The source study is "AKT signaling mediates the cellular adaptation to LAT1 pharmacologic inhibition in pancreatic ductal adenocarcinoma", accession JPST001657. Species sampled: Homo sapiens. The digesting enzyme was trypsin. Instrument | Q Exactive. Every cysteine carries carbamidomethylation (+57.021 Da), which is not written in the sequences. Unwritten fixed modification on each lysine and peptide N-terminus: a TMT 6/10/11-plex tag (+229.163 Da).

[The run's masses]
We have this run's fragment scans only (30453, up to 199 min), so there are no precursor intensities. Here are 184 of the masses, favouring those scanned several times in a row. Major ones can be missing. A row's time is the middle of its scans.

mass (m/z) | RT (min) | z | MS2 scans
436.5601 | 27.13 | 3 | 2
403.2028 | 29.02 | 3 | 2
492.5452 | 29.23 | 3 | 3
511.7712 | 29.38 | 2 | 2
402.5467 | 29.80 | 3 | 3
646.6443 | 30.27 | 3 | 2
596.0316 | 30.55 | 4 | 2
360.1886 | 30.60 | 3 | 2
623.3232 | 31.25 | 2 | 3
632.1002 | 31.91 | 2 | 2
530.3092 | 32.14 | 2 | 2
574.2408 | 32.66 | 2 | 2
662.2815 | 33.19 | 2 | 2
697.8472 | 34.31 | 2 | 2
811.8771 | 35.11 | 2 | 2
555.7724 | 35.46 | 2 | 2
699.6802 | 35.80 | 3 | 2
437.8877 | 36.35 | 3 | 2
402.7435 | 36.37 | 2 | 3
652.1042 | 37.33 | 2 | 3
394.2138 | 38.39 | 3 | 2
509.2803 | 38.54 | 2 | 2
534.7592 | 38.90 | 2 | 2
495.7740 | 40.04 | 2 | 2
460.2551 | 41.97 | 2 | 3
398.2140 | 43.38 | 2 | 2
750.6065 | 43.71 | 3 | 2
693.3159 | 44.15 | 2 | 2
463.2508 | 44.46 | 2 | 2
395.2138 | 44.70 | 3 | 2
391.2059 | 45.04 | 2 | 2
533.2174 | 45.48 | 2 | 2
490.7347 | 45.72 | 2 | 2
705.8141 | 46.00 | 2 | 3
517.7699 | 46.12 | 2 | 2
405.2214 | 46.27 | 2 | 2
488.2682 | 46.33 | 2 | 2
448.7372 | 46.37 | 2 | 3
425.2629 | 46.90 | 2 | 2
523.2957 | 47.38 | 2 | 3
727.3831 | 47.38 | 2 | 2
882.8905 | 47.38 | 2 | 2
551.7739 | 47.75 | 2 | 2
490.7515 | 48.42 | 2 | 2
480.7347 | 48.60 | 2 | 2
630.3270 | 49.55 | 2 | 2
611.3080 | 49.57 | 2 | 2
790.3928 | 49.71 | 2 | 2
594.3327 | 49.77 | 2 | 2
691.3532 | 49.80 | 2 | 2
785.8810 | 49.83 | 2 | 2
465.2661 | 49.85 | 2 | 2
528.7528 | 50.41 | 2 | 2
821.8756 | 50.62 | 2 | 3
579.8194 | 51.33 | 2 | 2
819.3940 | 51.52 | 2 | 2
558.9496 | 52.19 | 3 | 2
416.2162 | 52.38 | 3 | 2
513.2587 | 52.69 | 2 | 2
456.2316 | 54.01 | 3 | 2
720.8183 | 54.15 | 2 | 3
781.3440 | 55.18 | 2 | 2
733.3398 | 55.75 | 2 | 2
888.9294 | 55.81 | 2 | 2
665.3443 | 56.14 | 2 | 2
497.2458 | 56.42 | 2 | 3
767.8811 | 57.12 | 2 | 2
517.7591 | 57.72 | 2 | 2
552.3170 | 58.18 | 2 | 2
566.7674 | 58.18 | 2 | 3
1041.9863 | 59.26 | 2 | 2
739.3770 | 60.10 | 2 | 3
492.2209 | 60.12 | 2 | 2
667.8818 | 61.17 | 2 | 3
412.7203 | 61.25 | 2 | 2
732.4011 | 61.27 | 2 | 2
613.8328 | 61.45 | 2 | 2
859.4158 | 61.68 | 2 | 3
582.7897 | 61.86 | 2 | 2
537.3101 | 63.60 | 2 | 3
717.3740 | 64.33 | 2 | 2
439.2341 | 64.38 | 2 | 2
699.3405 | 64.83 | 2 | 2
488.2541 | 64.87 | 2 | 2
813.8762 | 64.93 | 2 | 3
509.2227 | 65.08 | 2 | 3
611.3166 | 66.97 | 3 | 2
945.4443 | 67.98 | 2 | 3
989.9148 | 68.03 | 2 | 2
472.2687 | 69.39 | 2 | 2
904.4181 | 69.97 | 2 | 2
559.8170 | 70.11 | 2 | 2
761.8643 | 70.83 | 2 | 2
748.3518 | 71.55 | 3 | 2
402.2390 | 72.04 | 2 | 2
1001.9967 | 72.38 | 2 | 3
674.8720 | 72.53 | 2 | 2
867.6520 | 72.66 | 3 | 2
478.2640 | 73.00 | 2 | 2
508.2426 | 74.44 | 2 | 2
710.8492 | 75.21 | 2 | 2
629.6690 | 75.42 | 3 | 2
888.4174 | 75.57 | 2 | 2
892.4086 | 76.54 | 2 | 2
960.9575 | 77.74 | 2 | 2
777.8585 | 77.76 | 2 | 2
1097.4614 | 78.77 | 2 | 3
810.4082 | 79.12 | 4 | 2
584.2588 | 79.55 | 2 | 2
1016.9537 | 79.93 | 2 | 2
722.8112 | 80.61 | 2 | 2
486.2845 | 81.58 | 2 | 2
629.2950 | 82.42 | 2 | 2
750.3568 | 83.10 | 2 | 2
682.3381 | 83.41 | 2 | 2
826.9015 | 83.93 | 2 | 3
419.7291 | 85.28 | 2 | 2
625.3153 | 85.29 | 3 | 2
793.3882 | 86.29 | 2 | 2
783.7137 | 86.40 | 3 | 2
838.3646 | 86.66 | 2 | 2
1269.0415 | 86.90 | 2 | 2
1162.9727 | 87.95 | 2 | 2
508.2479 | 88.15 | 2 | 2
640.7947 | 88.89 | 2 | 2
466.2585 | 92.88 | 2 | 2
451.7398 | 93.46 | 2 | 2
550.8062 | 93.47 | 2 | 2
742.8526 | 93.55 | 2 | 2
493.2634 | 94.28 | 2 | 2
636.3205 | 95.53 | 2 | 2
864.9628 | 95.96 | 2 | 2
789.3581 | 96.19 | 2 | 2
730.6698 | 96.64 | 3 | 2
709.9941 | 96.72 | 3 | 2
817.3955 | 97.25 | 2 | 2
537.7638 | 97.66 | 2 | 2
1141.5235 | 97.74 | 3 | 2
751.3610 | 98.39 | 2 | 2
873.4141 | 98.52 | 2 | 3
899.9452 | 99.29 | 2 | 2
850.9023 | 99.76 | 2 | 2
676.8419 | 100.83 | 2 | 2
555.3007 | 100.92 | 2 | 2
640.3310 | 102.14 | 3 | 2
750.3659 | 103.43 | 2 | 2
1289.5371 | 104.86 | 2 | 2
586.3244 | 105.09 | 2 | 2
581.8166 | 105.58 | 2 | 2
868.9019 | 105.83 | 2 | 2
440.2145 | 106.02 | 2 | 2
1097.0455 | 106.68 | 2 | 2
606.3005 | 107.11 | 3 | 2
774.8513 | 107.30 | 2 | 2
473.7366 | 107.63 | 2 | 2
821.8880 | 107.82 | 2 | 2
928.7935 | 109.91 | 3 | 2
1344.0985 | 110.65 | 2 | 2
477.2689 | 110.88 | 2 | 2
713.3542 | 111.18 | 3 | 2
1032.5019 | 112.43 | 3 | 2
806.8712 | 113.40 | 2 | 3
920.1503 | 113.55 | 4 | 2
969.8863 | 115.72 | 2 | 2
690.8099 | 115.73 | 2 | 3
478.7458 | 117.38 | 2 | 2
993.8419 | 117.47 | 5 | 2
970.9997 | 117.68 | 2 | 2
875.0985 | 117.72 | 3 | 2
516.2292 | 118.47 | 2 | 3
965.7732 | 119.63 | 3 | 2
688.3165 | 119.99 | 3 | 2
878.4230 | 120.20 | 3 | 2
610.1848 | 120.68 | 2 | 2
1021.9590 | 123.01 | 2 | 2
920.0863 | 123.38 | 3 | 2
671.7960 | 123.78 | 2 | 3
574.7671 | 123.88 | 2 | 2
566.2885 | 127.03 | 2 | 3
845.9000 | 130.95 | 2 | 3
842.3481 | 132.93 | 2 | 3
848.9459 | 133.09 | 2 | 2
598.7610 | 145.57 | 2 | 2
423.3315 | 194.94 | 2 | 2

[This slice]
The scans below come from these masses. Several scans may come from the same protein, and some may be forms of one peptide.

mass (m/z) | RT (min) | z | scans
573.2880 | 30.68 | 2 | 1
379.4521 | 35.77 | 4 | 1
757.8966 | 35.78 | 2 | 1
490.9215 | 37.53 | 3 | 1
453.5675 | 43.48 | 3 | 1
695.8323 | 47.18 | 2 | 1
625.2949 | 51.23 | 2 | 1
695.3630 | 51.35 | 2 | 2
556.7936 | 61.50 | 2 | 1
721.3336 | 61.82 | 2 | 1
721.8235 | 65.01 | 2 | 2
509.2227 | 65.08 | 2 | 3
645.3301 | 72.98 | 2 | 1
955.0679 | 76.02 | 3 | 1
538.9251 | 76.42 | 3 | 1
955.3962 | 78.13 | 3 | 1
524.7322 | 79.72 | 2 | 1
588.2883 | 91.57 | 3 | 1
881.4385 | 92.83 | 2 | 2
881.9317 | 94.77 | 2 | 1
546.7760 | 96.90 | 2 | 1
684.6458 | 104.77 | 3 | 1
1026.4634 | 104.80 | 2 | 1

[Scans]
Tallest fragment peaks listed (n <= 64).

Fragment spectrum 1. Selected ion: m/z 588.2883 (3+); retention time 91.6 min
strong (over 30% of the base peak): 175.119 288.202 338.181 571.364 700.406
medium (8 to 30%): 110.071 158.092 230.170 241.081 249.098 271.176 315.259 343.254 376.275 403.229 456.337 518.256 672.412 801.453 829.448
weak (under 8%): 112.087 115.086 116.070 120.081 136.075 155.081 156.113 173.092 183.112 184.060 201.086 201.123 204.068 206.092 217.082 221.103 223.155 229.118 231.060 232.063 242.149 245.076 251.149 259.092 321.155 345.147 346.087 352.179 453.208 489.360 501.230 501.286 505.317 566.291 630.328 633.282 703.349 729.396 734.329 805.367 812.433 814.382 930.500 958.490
Putative IDs:
1. LLDEEEATDN(deam)DLR: high
From: Programmed cell death 6-interacting protein (PDCD6IP, Q8WUM4)
Peak labels: {"112.087": "R-NH3 immonium", "155.081": "int(AT-H2O)", "158.092": "y1-NH3", "173.092": "int(AT)", "175.119": "y1", "201.086": "int(EA)", "201.123": "int(LD-CO)", "217.082": "int(TD)", "229.118": "int(LD)", "230.170": "tag ion", "231.060": "int(DN(deam))", "241.081": "int(EE-H2O)", "245.076": "int(DE)", "259.092": "int(EE)", "271.176": "y2-NH3", "288.202": "y2", "315.259": "a1", "343.254": "b1", "346.087": "int(DN(deam)D)", "403.229": "y3", "456.337": "b2", "501.230": "y4-NH3", "518.256": "y4", "571.364": "b3", "633.282": "y5", "672.412": "a4", "700.406": "b4", "734.329": "y6", "801.453": "a5", "805.367": "y7", "829.448": "b5", "930.500": "a6", "958.490": "b6"}

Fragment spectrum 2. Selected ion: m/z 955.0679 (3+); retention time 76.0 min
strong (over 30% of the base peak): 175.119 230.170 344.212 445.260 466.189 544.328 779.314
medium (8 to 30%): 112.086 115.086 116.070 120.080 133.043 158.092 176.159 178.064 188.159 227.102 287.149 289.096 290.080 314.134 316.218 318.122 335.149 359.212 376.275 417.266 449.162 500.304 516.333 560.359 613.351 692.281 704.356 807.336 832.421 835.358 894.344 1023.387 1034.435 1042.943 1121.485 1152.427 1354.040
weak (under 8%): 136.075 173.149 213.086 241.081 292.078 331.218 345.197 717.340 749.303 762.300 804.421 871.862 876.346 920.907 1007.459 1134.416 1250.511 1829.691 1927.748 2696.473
Putative IDs:
1. NTVCQCEEGTFREEDSPEMCR: high
From: Tumor necrosis factor receptor superfamily member 10B (TNFRSF10B, O14763)
Peak labels: {"112.086": "R-NH3 immonium", "120.080": "F immonium", "133.043": "C(cam) immonium", "158.092": "y1-NH3", "175.119": "y1", "227.102": "int(PE)", "230.170": "tag ion", "289.096": "int(CQ)", "290.080": "int(CE)", "292.078": "int(MC)", "314.134": "int(SPE)", "316.218": "a1", "318.122": "y2-NH3", "335.149": "y2", "344.212": "b1", "417.266": "a2", "445.260": "b2", "449.162": "y3-NH3", "466.189": "y3", "516.333": "a3", "544.328": "b3", "692.281": "y5", "704.356": "b4", "779.314": "y6", "804.421": "a5", "807.336": "y13 2+", "832.421": "b5", "871.862": "y14 2+", "894.344": "y7", "920.907": "b13 2+", "1023.387": "y8", "1034.435": "b15-NH3 2+", "1042.943": "b15 2+", "1121.485": "b7", "1134.416": "y9-H2O", "1152.427": "y9"}

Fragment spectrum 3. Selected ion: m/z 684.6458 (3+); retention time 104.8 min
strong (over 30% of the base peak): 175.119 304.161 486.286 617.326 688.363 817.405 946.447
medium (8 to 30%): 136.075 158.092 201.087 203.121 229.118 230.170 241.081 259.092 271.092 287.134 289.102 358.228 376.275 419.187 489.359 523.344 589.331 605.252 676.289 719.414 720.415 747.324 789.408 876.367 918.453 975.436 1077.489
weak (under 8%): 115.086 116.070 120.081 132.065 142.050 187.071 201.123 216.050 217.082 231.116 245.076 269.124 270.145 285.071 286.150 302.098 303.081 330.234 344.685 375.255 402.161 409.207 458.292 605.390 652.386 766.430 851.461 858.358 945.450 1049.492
Putative IDs:
1. QQMAEEMVEAAGEDER: high
From: Splicing factor 3B subunit 3 (SF3B3, Q15393)
Peak labels: {"158.092": "y1-NH3", "175.119": "y1", "187.071": "int(GE)", "201.087": "int(AE)", "201.123": "int(VE-CO)", "203.121": "int(MV-CO)", "217.082": "int(ED-CO)", "229.118": "int(VE)", "230.170": "tag ion", "231.116": "int(MV)", "241.081": "int(EE-H2O)", "245.076": "int(ED)", "259.092": "int(EE)", "286.150": "y2-H2O", "287.134": "y2-NH3", "302.098": "int(GED)", "304.161": "y2", "330.234": "a1", "358.228": "b1", "402.161": "y3-NH3", "419.187": "y3", "458.292": "a2", "486.286": "b2", "589.331": "a3", "605.252": "y5", "617.326": "b3", "676.289": "y6", "688.363": "b4", "747.324": "y7", "789.408": "a5", "817.405": "b5", "858.358": "y8-H2O", "876.367": "y8", "918.453": "a6", "946.447": "b6", "975.436": "y9", "1049.492": "a7", "1077.489": "b7"}

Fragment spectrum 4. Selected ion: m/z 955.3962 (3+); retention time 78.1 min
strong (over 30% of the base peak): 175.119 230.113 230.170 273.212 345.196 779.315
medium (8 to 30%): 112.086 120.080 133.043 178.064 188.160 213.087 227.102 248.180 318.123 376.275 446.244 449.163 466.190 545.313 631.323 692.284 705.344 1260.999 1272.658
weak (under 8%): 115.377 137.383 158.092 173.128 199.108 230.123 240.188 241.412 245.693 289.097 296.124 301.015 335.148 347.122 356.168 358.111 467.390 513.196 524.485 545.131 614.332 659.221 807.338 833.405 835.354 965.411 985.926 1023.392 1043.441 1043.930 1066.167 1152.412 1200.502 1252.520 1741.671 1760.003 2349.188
Against scan 2, the neutral mass is about 0.98 Da heavier. Recurring here: scan 2's y1, y2, y3, y5, y6, y8 and y13 2+. Moved by the same mass: scan 2's b1 to 345.196, b2 to 446.244, b3 to 545.313, b4 to 705.344, b5 to 833.405.
Putative IDs:
1. N(deam)TVCQCEEGTFREEDSPEMCR: high
From: Tumor necrosis factor receptor superfamily member 10B (TNFRSF10B, O14763)
Peak labels: {"112.086": "R-NH3 immonium", "120.080": "F immonium", "133.043": "C(cam) immonium", "158.092": "y1-NH3", "175.119": "y1", "199.108": "int(PE-CO)", "227.102": "int(PE)", "230.170": "tag ion", "289.097": "int(CQ)", "318.123": "y2-NH3", "335.148": "y2", "345.196": "b1", "446.244": "b2", "449.163": "y3-NH3", "466.190": "y3", "545.313": "b3", "692.284": "y5", "705.344": "b4", "779.315": "y6", "807.338": "y13 2+", "833.405": "b5", "985.926": "b14 2+", "1023.392": "y8", "1043.441": "b15 2+"}

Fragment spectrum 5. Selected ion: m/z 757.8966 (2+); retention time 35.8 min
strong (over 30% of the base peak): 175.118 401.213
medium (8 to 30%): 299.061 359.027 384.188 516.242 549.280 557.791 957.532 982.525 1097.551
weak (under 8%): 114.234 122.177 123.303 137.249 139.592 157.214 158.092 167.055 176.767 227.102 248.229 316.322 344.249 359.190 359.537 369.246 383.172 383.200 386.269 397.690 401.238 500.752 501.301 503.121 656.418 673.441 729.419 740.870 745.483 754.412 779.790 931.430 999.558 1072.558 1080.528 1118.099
Putative IDs:
1. RRNDLDDPER: fairly high
From: Splicing factor 3B subunit 3 (SF3B3, Q15393)
Peak labels: {"158.092": "y1-NH3", "175.118": "y1", "227.102": "int(PE)", "383.200": "y3-H2O", "384.188": "y3-NH3", "386.269": "b1", "401.213": "y3", "516.242": "y4", "549.280": "b7-NH3 2+", "557.791": "b7 2+", "656.418": "b3", "754.412": "b4-NH3", "982.525": "b6-NH3", "999.558": "b6", "1097.551": "b7-NH3"}

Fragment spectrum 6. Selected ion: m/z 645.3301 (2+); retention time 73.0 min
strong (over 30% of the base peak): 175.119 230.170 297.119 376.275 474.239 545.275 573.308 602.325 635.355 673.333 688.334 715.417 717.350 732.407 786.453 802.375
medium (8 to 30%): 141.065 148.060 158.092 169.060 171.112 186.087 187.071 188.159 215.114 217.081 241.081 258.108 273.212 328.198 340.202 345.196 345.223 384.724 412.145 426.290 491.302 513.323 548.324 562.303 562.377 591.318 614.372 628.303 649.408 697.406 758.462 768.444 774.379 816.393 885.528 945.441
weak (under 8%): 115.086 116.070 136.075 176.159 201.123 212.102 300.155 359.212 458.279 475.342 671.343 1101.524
Putative IDs:
1. IDDDANLER: low
From: All-trans-retinol dehydrogenase [NAD(+)] ADH4 (ADH4, P08319), if the peptide is right
Peak labels: {"158.092": "y1-NH3", "175.119": "y1", "230.170": "tag ion", "458.279": "b2", "573.308": "b3", "602.325": "y5", "688.334": "b4", "717.350": "y6"}

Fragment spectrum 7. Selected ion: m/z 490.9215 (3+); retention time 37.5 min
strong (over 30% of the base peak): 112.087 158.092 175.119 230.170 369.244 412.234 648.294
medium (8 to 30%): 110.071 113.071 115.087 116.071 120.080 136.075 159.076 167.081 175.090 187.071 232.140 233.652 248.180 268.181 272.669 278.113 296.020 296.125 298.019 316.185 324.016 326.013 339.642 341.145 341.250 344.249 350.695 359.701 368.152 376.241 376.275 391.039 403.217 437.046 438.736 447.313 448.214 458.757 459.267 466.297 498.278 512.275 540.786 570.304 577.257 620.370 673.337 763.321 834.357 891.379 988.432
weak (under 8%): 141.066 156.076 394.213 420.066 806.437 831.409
Putative IDs:
1. RPPGADAEGSER: high
From: Triple functional domain protein (TRIO, O75962)
Peak labels: {"112.087": "R-NH3 immonium", "158.092": "y1-NH3", "175.119": "y1", "230.170": "tag ion", "233.652": "b2-NH3 2+", "341.145": "int(PGAD)", "412.234": "b6 2+", "448.214": "y4", "466.297": "b2-NH3", "512.275": "b8 2+", "540.786": "b9 2+", "577.257": "y5", "620.370": "b4-NH3", "648.294": "y6", "763.321": "y7", "806.437": "b6-NH3", "834.357": "y8", "891.379": "y9", "988.432": "y10"}

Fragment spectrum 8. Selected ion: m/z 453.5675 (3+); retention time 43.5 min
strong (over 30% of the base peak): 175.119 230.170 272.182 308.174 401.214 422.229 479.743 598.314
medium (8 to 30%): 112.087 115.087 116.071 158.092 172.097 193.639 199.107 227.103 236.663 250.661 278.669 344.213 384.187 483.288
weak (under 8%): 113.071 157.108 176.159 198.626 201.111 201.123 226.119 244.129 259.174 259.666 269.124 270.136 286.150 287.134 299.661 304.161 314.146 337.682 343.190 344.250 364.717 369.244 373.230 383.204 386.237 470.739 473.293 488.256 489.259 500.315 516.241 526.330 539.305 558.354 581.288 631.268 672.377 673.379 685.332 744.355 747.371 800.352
Compared with scan 5, the neutral mass is about 156.10 Da lighter. Shared peaks include scan 5's y1, y3 and y4. Shifted by that mass, divided by the ion's charge: scan 5's b3 to 500.315 (b2 here), b7 2+ to 479.743 (b6 2+ here).
Putative IDs:
1. RNDLDDPER: high
From: Splicing factor 3B subunit 3 (SF3B3, Q15393)
Peak labels: {"112.087": "R-NH3 immonium", "157.108": "y1-H2O", "158.092": "y1-NH3", "175.119": "y1", "193.639": "b1 2+", "199.107": "int(PE-CO)", "201.111": "y3 2+", "227.103": "int(PE)", "230.170": "tag ion", "250.661": "b2 2+", "286.150": "y2-H2O", "287.134": "y2-NH3", "299.661": "b3-NH3 2+", "304.161": "y2", "308.174": "b3 2+", "364.717": "b4 2+", "383.204": "y3-H2O", "384.187": "y3-NH3", "401.214": "y3", "422.229": "b5 2+", "470.739": "b6-H2O 2+", "479.743": "b6 2+", "483.288": "b2-NH3", "500.315": "b2", "516.241": "y4", "598.314": "b3-NH3", "631.268": "y5", "744.355": "y6"}

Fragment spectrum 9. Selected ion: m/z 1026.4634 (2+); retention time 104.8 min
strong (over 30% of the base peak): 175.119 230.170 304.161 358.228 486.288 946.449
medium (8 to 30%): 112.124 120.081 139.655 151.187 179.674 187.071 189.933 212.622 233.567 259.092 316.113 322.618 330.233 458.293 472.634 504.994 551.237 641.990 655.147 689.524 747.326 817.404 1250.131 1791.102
Same neutral mass as scan 3, at another charge and at about the same time. The peaks in common include that scan's b1, b2, b5, b6, y1, y2 and y7.
Putative IDs:
1. QQMAEEMVEAAGEDER: fairly high
From: Splicing factor 3B subunit 3 (SF3B3, Q15393)
Peak labels: {"175.119": "y1", "187.071": "int(GE)", "230.170": "tag ion", "259.092": "int(EE)", "304.161": "y2", "330.233": "a1", "358.228": "b1", "458.293": "a2", "486.288": "b2", "747.326": "y7", "817.404": "b5", "946.449": "b6"}

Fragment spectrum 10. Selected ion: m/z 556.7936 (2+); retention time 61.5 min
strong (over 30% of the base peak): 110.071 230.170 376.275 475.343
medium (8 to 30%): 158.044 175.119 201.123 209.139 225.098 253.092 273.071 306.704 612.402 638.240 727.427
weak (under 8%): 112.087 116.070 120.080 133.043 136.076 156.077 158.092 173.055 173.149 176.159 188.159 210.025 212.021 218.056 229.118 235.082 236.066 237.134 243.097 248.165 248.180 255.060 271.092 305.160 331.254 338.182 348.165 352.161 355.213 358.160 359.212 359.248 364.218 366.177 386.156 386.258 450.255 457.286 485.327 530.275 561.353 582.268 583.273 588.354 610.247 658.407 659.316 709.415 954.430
Putative IDs: no peptide assigned

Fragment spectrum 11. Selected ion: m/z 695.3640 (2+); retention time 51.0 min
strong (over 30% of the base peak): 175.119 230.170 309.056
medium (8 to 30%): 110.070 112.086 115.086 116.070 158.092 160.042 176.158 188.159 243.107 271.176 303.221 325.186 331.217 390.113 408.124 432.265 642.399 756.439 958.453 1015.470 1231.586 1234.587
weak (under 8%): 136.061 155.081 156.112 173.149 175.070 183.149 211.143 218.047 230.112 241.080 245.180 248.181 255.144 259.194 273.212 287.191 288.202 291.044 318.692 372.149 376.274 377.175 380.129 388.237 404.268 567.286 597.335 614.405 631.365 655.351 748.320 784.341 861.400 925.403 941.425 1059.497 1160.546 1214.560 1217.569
Putative IDs:
1. TTPLNQESDR: high
From: Exportin-7 (XPO7, Q9UIA9)
Peak labels: {"112.086": "R-NH3 immonium", "158.092": "y1-NH3", "175.119": "y1", "230.170": "tag ion", "303.221": "a1", "325.186": "int(PLN)", "331.217": "b1", "372.149": "int(NQE)", "377.175": "y3", "404.268": "a2", "432.265": "b2", "614.405": "a4", "642.399": "b4", "748.320": "y6", "756.439": "b5", "861.400": "y7", "941.425": "y8-NH3", "958.453": "y8", "1059.497": "y9"}

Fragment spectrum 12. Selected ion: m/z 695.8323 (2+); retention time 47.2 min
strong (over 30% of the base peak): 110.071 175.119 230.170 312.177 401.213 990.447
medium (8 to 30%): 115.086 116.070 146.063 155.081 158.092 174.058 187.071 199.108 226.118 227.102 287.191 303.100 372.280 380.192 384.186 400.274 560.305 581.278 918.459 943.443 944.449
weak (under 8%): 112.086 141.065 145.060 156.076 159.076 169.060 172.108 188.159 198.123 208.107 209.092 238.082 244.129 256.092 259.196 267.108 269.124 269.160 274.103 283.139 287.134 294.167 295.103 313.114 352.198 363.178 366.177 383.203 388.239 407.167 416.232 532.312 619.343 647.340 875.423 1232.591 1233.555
Putative IDs:
1. GICSGGGGDPER: high
From: Tumor necrosis factor receptor superfamily member 10B (TNFRSF10B, O14763)
Peak labels: {"112.086": "R-NH3 immonium", "158.092": "y1-NH3", "175.119": "y1", "230.170": "tag ion", "259.196": "a1", "287.134": "y2-NH3", "287.191": "b1", "372.280": "a2", "383.203": "y3-H2O", "384.186": "y3-NH3", "400.274": "b2", "401.213": "y3", "532.312": "a3", "560.305": "b3", "619.343": "a4", "647.340": "b4", "875.423": "b8", "990.447": "b9"}

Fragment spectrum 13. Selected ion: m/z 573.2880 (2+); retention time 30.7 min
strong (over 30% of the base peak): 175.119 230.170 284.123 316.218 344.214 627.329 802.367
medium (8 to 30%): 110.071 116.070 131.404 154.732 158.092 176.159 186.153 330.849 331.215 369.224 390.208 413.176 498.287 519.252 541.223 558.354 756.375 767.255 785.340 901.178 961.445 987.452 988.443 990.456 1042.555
Putative IDs:
1. NPGEEQSR: low
From: Corepressor interacting with RBPJ 1 (CIR1, Q86X95), if the peptide is right
Peak labels: {"158.092": "y1-NH3", "175.119": "y1", "230.170": "tag ion", "284.123": "int(PGE)", "316.218": "a1", "344.214": "b1", "390.208": "y3", "498.287": "b3", "519.252": "y4", "541.223": "int(PGEEQ)", "627.329": "b4", "756.375": "b5", "785.340": "y7-NH3", "802.367": "y7"}

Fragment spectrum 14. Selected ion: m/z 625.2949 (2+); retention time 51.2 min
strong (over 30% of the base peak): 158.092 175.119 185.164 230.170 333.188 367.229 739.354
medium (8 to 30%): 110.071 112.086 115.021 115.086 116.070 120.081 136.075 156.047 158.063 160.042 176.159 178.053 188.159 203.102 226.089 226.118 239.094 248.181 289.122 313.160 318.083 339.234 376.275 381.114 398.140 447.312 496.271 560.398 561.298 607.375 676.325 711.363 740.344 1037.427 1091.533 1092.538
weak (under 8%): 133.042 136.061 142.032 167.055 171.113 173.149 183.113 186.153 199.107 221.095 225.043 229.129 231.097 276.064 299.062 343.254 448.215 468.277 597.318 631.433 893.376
Putative IDs: none found

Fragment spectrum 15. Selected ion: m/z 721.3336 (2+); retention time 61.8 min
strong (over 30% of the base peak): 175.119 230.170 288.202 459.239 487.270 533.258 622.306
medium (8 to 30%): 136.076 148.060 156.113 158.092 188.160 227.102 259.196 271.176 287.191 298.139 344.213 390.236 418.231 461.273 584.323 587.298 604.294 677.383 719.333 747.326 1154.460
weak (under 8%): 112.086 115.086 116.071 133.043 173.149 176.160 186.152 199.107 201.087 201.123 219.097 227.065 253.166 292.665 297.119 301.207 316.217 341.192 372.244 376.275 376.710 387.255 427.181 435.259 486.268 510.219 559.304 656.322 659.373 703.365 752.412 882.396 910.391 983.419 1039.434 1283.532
Putative IDs:
1. NDQCYEDIR: high
From: Coronin-1B (CORO1B, Q9BR76)
Peak labels: {"112.086": "R-NH3 immonium", "133.043": "C(cam) immonium", "136.076": "Y immonium", "158.092": "y1-NH3", "175.119": "y1", "230.170": "tag ion", "271.176": "y2-NH3", "288.202": "y2", "316.217": "a1", "344.213": "b1", "459.239": "b2", "559.304": "a3", "587.298": "b3", "719.333": "a4", "747.326": "b4", "882.396": "a5", "910.391": "b5", "983.419": "y7", "1039.434": "b6", "1154.460": "b7"}

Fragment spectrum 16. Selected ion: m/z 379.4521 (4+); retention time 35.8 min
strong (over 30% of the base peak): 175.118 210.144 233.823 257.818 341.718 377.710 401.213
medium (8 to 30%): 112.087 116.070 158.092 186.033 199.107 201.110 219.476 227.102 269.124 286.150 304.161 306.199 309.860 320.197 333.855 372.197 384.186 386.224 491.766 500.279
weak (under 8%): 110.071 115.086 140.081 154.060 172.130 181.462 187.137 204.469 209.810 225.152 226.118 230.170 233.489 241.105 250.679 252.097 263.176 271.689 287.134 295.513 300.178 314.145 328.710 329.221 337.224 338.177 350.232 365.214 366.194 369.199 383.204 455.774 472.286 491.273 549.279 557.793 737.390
Same neutral mass as scan 5, at another charge and at about the same time. Recurring here: that scan's b7 2+, y1 and y3.
Putative IDs:
1. RRNDLDDPER: high
From: Splicing factor 3B subunit 3 (SF3B3, Q15393)
Peak labels: {"112.087": "R-NH3 immonium", "158.092": "y1-NH3", "175.118": "y1", "181.462": "b2 3+", "199.107": "int(PE-CO)", "201.110": "y3 2+", "219.476": "b3 3+", "227.102": "int(PE)", "230.170": "tag ion", "257.818": "b4 3+", "263.176": "b2-NH3 2+", "271.689": "b2 2+", "286.150": "y2-H2O", "287.134": "y2-NH3", "295.513": "b5 3+", "304.161": "y2", "320.197": "b3-NH3 2+", "328.710": "b3 2+", "333.855": "b6 3+", "372.197": "b7 3+", "377.710": "b4-NH3 2+", "383.204": "y3-H2O", "384.186": "y3-NH3", "386.224": "b4 2+", "401.213": "y3", "491.273": "b6-H2O 2+", "491.766": "b6-NH3 2+", "500.279": "b6 2+", "549.279": "b7-NH3 2+", "557.793": "b7 2+"}

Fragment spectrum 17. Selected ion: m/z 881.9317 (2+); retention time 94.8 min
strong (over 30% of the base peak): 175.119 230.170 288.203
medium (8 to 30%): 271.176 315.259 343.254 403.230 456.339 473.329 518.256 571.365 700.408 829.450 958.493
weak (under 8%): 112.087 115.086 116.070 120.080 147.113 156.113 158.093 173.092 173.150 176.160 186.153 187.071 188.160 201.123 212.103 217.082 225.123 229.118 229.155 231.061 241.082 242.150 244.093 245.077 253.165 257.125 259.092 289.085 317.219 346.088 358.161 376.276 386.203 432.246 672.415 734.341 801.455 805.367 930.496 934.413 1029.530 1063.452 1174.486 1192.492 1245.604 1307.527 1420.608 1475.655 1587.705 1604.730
The same neutral mass as scan 1, at another charge, but 3 min later. Shared peaks include that scan's b4, b5, b6, y1, y2, y3, y4 and y7.
Putative IDs:
1. LLDEEEATDN(deam)DLR: high
From: Programmed cell death 6-interacting protein (PDCD6IP, Q8WUM4)
Peak labels: {"112.087": "R-NH3 immonium", "158.093": "y1-NH3", "173.092": "int(AT)", "175.119": "y1", "201.123": "int(LD-CO)", "217.082": "int(TD)", "229.118": "int(LD)", "230.170": "tag ion", "231.061": "int(DN(deam))", "241.082": "int(EE-H2O)", "245.077": "int(DE)", "259.092": "int(EE)", "271.176": "y2-NH3", "288.203": "y2", "315.259": "a1", "343.254": "b1", "346.088": "int(DN(deam)D)", "358.161": "int(LDE)", "386.203": "y3-NH3", "403.230": "y3", "456.339": "b2", "518.256": "y4", "571.365": "b3", "672.415": "a4", "700.408": "b4", "801.455": "a5", "805.367": "y7", "829.450": "b5", "930.496": "a6", "934.413": "y8", "958.493": "b6", "1029.530": "b7", "1063.452": "y9", "1174.486": "y10-H2O", "1192.492": "y10", "1245.604": "b9", "1307.527": "y11", "1420.608": "y12", "1475.655": "b11"}

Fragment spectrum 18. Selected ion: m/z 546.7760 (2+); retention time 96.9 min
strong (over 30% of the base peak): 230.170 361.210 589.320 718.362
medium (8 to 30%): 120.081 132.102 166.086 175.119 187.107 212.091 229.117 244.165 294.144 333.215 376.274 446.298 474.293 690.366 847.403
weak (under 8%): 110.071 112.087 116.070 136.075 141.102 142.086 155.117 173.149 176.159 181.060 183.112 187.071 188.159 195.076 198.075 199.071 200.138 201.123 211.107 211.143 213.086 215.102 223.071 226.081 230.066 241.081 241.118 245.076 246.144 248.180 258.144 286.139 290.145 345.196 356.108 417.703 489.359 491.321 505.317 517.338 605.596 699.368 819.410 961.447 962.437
Putative IDs:
1. MLDEENI: high
From: Tumor necrosis factor alpha-induced protein 8 (TNFAIP8, O95379)
Peak labels: {"132.102": "y1", "229.117": "y2-NH3", "230.170": "tag ion", "245.076": "int(DE)", "246.144": "y2", "333.215": "a1", "361.210": "b1", "446.298": "a2", "474.293": "b2", "589.320": "b3", "690.366": "a4", "718.362": "b4", "819.410": "a5", "847.403": "b5", "961.447": "b6"}

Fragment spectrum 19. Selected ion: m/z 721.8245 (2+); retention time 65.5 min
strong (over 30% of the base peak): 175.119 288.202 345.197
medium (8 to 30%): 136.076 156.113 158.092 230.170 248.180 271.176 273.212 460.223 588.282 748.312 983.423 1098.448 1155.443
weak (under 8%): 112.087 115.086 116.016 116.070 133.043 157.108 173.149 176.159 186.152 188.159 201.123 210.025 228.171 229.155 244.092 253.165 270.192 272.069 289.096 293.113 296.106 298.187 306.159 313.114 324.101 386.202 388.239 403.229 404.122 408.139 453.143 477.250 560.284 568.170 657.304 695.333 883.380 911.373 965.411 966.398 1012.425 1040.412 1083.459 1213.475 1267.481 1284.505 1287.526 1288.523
Compared with scan 15, the neutral mass is about 0.98 Da heavier. The peaks in common include that scan's y1, y2 and y7. Moved by the same mass: that scan's b1 to 345.197, b2 to 460.223, b3 to 588.282, b4 to 748.312, b5 to 911.373.
Putative IDs:
1. N(deam)DQCYEDIR: high
From: Coronin-1B (CORO1B, Q9BR76)
Peak labels: {"112.087": "R-NH3 immonium", "133.043": "C(cam) immonium", "136.076": "Y immonium", "157.108": "y1-H2O", "158.092": "y1-NH3", "175.119": "y1", "230.170": "tag ion", "244.092": "int(DQ)", "270.192": "y2-H2O", "271.176": "y2-NH3", "288.202": "y2", "289.096": "int(QC)", "293.113": "int(YE)", "296.106": "int(CY-CO)", "324.101": "int(CY)", "345.197": "b1", "386.202": "y3-NH3", "403.229": "y3", "404.122": "int(DQC)", "408.139": "int(YED)", "453.143": "int(CYE)", "460.223": "b2", "560.284": "a3", "568.170": "int(CYED)", "588.282": "b3", "695.333": "y5", "748.312": "b4", "883.380": "a5", "911.373": "b5", "965.411": "y7-H2O", "966.398": "y7-NH3", "983.423": "y7", "1012.425": "a6", "1040.412": "b6", "1098.448": "y8", "1155.443": "b7"}

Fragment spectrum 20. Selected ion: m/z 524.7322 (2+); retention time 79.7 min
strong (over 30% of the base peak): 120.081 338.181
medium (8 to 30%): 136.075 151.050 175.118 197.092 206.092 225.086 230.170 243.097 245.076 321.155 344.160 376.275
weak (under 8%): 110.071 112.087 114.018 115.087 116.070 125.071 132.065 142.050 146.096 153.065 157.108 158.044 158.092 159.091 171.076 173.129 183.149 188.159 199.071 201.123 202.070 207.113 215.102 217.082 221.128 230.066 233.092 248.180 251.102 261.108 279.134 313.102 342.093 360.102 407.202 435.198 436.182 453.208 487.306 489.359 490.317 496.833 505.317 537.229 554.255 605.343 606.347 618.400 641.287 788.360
Putative IDs: none found

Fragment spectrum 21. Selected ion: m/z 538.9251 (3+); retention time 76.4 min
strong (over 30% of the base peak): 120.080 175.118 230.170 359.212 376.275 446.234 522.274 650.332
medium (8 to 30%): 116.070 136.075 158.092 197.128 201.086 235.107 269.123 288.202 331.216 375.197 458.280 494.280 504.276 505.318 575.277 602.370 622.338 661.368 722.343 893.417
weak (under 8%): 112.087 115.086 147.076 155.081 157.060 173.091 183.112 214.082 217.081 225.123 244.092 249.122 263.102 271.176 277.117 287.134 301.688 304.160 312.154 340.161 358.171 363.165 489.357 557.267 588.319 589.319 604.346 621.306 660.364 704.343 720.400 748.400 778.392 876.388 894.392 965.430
Putative IDs:
1. EYQAGDFEAAER: high
From: UDP-N-acetylglucosamine--peptide N-acetylglucosaminyltransferase 110 kDa subunit (OGT, O15294)
Peak labels: {"112.087": "R-NH3 immonium", "120.080": "F immonium", "136.075": "Y immonium", "158.092": "y1-NH3", "173.091": "int(EA-CO)", "175.118": "y1", "201.086": "int(EA)", "230.170": "tag ion", "235.107": "int(DF-CO)", "244.092": "int(AGD)", "249.122": "int(FE-CO)", "263.102": "int(DF)", "277.117": "int(FE)", "287.134": "y2-NH3", "304.160": "y2", "331.216": "a1", "358.171": "y3-NH3", "359.212": "b1", "363.165": "int(YQA)", "375.197": "y3", "446.234": "y4", "494.280": "a2", "522.274": "b2", "557.267": "y5-H2O", "575.277": "y5", "622.338": "a3", "650.332": "b3", "704.343": "b4-NH3", "722.343": "y6", "778.392": "b5", "876.388": "b6-NH3", "893.417": "b6", "894.392": "y8", "965.430": "y9"}

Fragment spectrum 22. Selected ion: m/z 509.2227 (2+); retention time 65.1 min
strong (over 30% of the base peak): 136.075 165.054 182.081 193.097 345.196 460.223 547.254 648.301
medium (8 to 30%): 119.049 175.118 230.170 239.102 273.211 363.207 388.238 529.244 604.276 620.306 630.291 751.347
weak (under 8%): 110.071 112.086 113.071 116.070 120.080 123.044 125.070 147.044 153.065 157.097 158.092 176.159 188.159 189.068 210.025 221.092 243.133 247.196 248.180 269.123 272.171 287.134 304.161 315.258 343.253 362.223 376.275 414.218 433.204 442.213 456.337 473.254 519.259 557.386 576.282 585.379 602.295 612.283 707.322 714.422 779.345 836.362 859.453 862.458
Putative IDs: not identified

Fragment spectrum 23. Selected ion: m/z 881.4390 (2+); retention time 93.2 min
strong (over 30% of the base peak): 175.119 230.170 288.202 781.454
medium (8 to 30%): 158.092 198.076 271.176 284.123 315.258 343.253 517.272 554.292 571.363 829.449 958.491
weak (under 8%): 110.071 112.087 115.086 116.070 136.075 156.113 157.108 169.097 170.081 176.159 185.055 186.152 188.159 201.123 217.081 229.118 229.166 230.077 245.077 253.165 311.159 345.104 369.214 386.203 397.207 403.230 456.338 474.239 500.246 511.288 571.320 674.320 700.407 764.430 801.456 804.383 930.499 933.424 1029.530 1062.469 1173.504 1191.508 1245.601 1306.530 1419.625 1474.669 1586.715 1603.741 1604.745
Relative to scan 1, this peptide measures about 0.98 Da lighter. The peaks in common include scan 1's b2, b3, b4, b5, b6, y1, y2 and y3. Shifted by that mass: scan 1's y4 to 517.272, y7 to 804.383.
Putative IDs:
1. LLDEEEATDNDLR: high
From: Programmed cell death 6-interacting protein (PDCD6IP, Q8WUM4)
Peak labels: {"112.087": "R-NH3 immonium", "157.108": "y1-H2O", "158.092": "y1-NH3", "175.119": "y1", "201.123": "int(LD-CO)", "217.081": "int(TD)", "229.118": "int(LD)", "230.077": "int(DN)", "230.170": "tag ion", "245.077": "int(DE)", "271.176": "y2-NH3", "288.202": "y2", "315.258": "a1", "343.253": "b1", "345.104": "int(DND)", "386.203": "y3-NH3", "403.230": "y3", "456.338": "b2", "500.246": "y4-NH3", "517.272": "y4", "571.363": "b3", "700.407": "b4", "801.456": "a5", "804.383": "y7", "829.449": "b5", "930.499": "a6", "933.424": "y8", "958.491": "b6", "1029.530": "b7", "1062.469": "y9", "1173.504": "y10-H2O", "1191.508": "y10", "1245.601": "b9", "1306.530": "y11", "1419.625": "y12", "1474.669": "b11"}

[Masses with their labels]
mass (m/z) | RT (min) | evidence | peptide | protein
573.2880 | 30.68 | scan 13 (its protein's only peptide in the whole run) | NPGEEQSR (uncertain) | CIR1, if the peptide is right (rests on one peptide)
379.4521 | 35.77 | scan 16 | RRNDLDDPER | SF3B3
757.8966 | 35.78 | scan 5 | RRNDLDDPER | SF3B3
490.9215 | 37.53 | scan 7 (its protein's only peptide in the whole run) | RPPGADAEGSER | TRIO (rests on one peptide)
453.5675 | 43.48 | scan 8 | RNDLDDPER | SF3B3
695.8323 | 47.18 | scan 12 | GICSGGGGDPER | TNFRSF10B
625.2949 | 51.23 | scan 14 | no label | -
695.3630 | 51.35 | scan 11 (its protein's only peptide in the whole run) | TTPLNQESDR | XPO7 (rests on one peptide)
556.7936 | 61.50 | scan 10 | no label | -
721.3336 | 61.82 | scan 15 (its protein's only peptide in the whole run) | NDQCYEDIR | CORO1B (rests on one peptide)
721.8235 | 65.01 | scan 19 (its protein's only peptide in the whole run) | N(deam)DQCYEDIR | CORO1B (rests on one peptide)
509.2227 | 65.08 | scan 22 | no label | -
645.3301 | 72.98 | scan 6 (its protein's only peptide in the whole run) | IDDDANLER (uncertain) | ADH4, if the peptide is right (rests on one peptide)
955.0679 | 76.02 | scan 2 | NTVCQCEEGTFREEDSPEMCR | TNFRSF10B
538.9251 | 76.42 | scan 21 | EYQAGDFEAAER | OGT
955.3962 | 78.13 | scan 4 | N(deam)TVCQCEEGTFREEDSPEMCR | TNFRSF10B
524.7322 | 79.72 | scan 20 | no label | -
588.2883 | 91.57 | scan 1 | LLDEEEATDN(deam)DLR | PDCD6IP
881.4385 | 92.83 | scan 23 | LLDEEEATDNDLR | PDCD6IP
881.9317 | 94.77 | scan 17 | LLDEEEATDN(deam)DLR | PDCD6IP
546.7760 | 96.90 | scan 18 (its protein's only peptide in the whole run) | MLDEENI | TNFAIP8 (rests on one peptide)
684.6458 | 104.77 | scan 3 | QQMAEEMVEAAGEDER | SF3B3
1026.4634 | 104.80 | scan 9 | QQMAEEMVEAAGEDER | SF3B3

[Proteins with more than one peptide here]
- Scans 2, 4 and 12: 2 peptides of Tumor necrosis factor receptor superfamily member 10B (TNFRSF10B, O14763). These scans cover residues 134-154 and 246-257 of its 440 residues.
- Scans 3, 5, 8, 9 and 16: 3 peptides of Splicing factor 3B subunit 3 (SF3B3, Q15393). These scans cover residues 274-283 and 817-832 of its 1217 residues.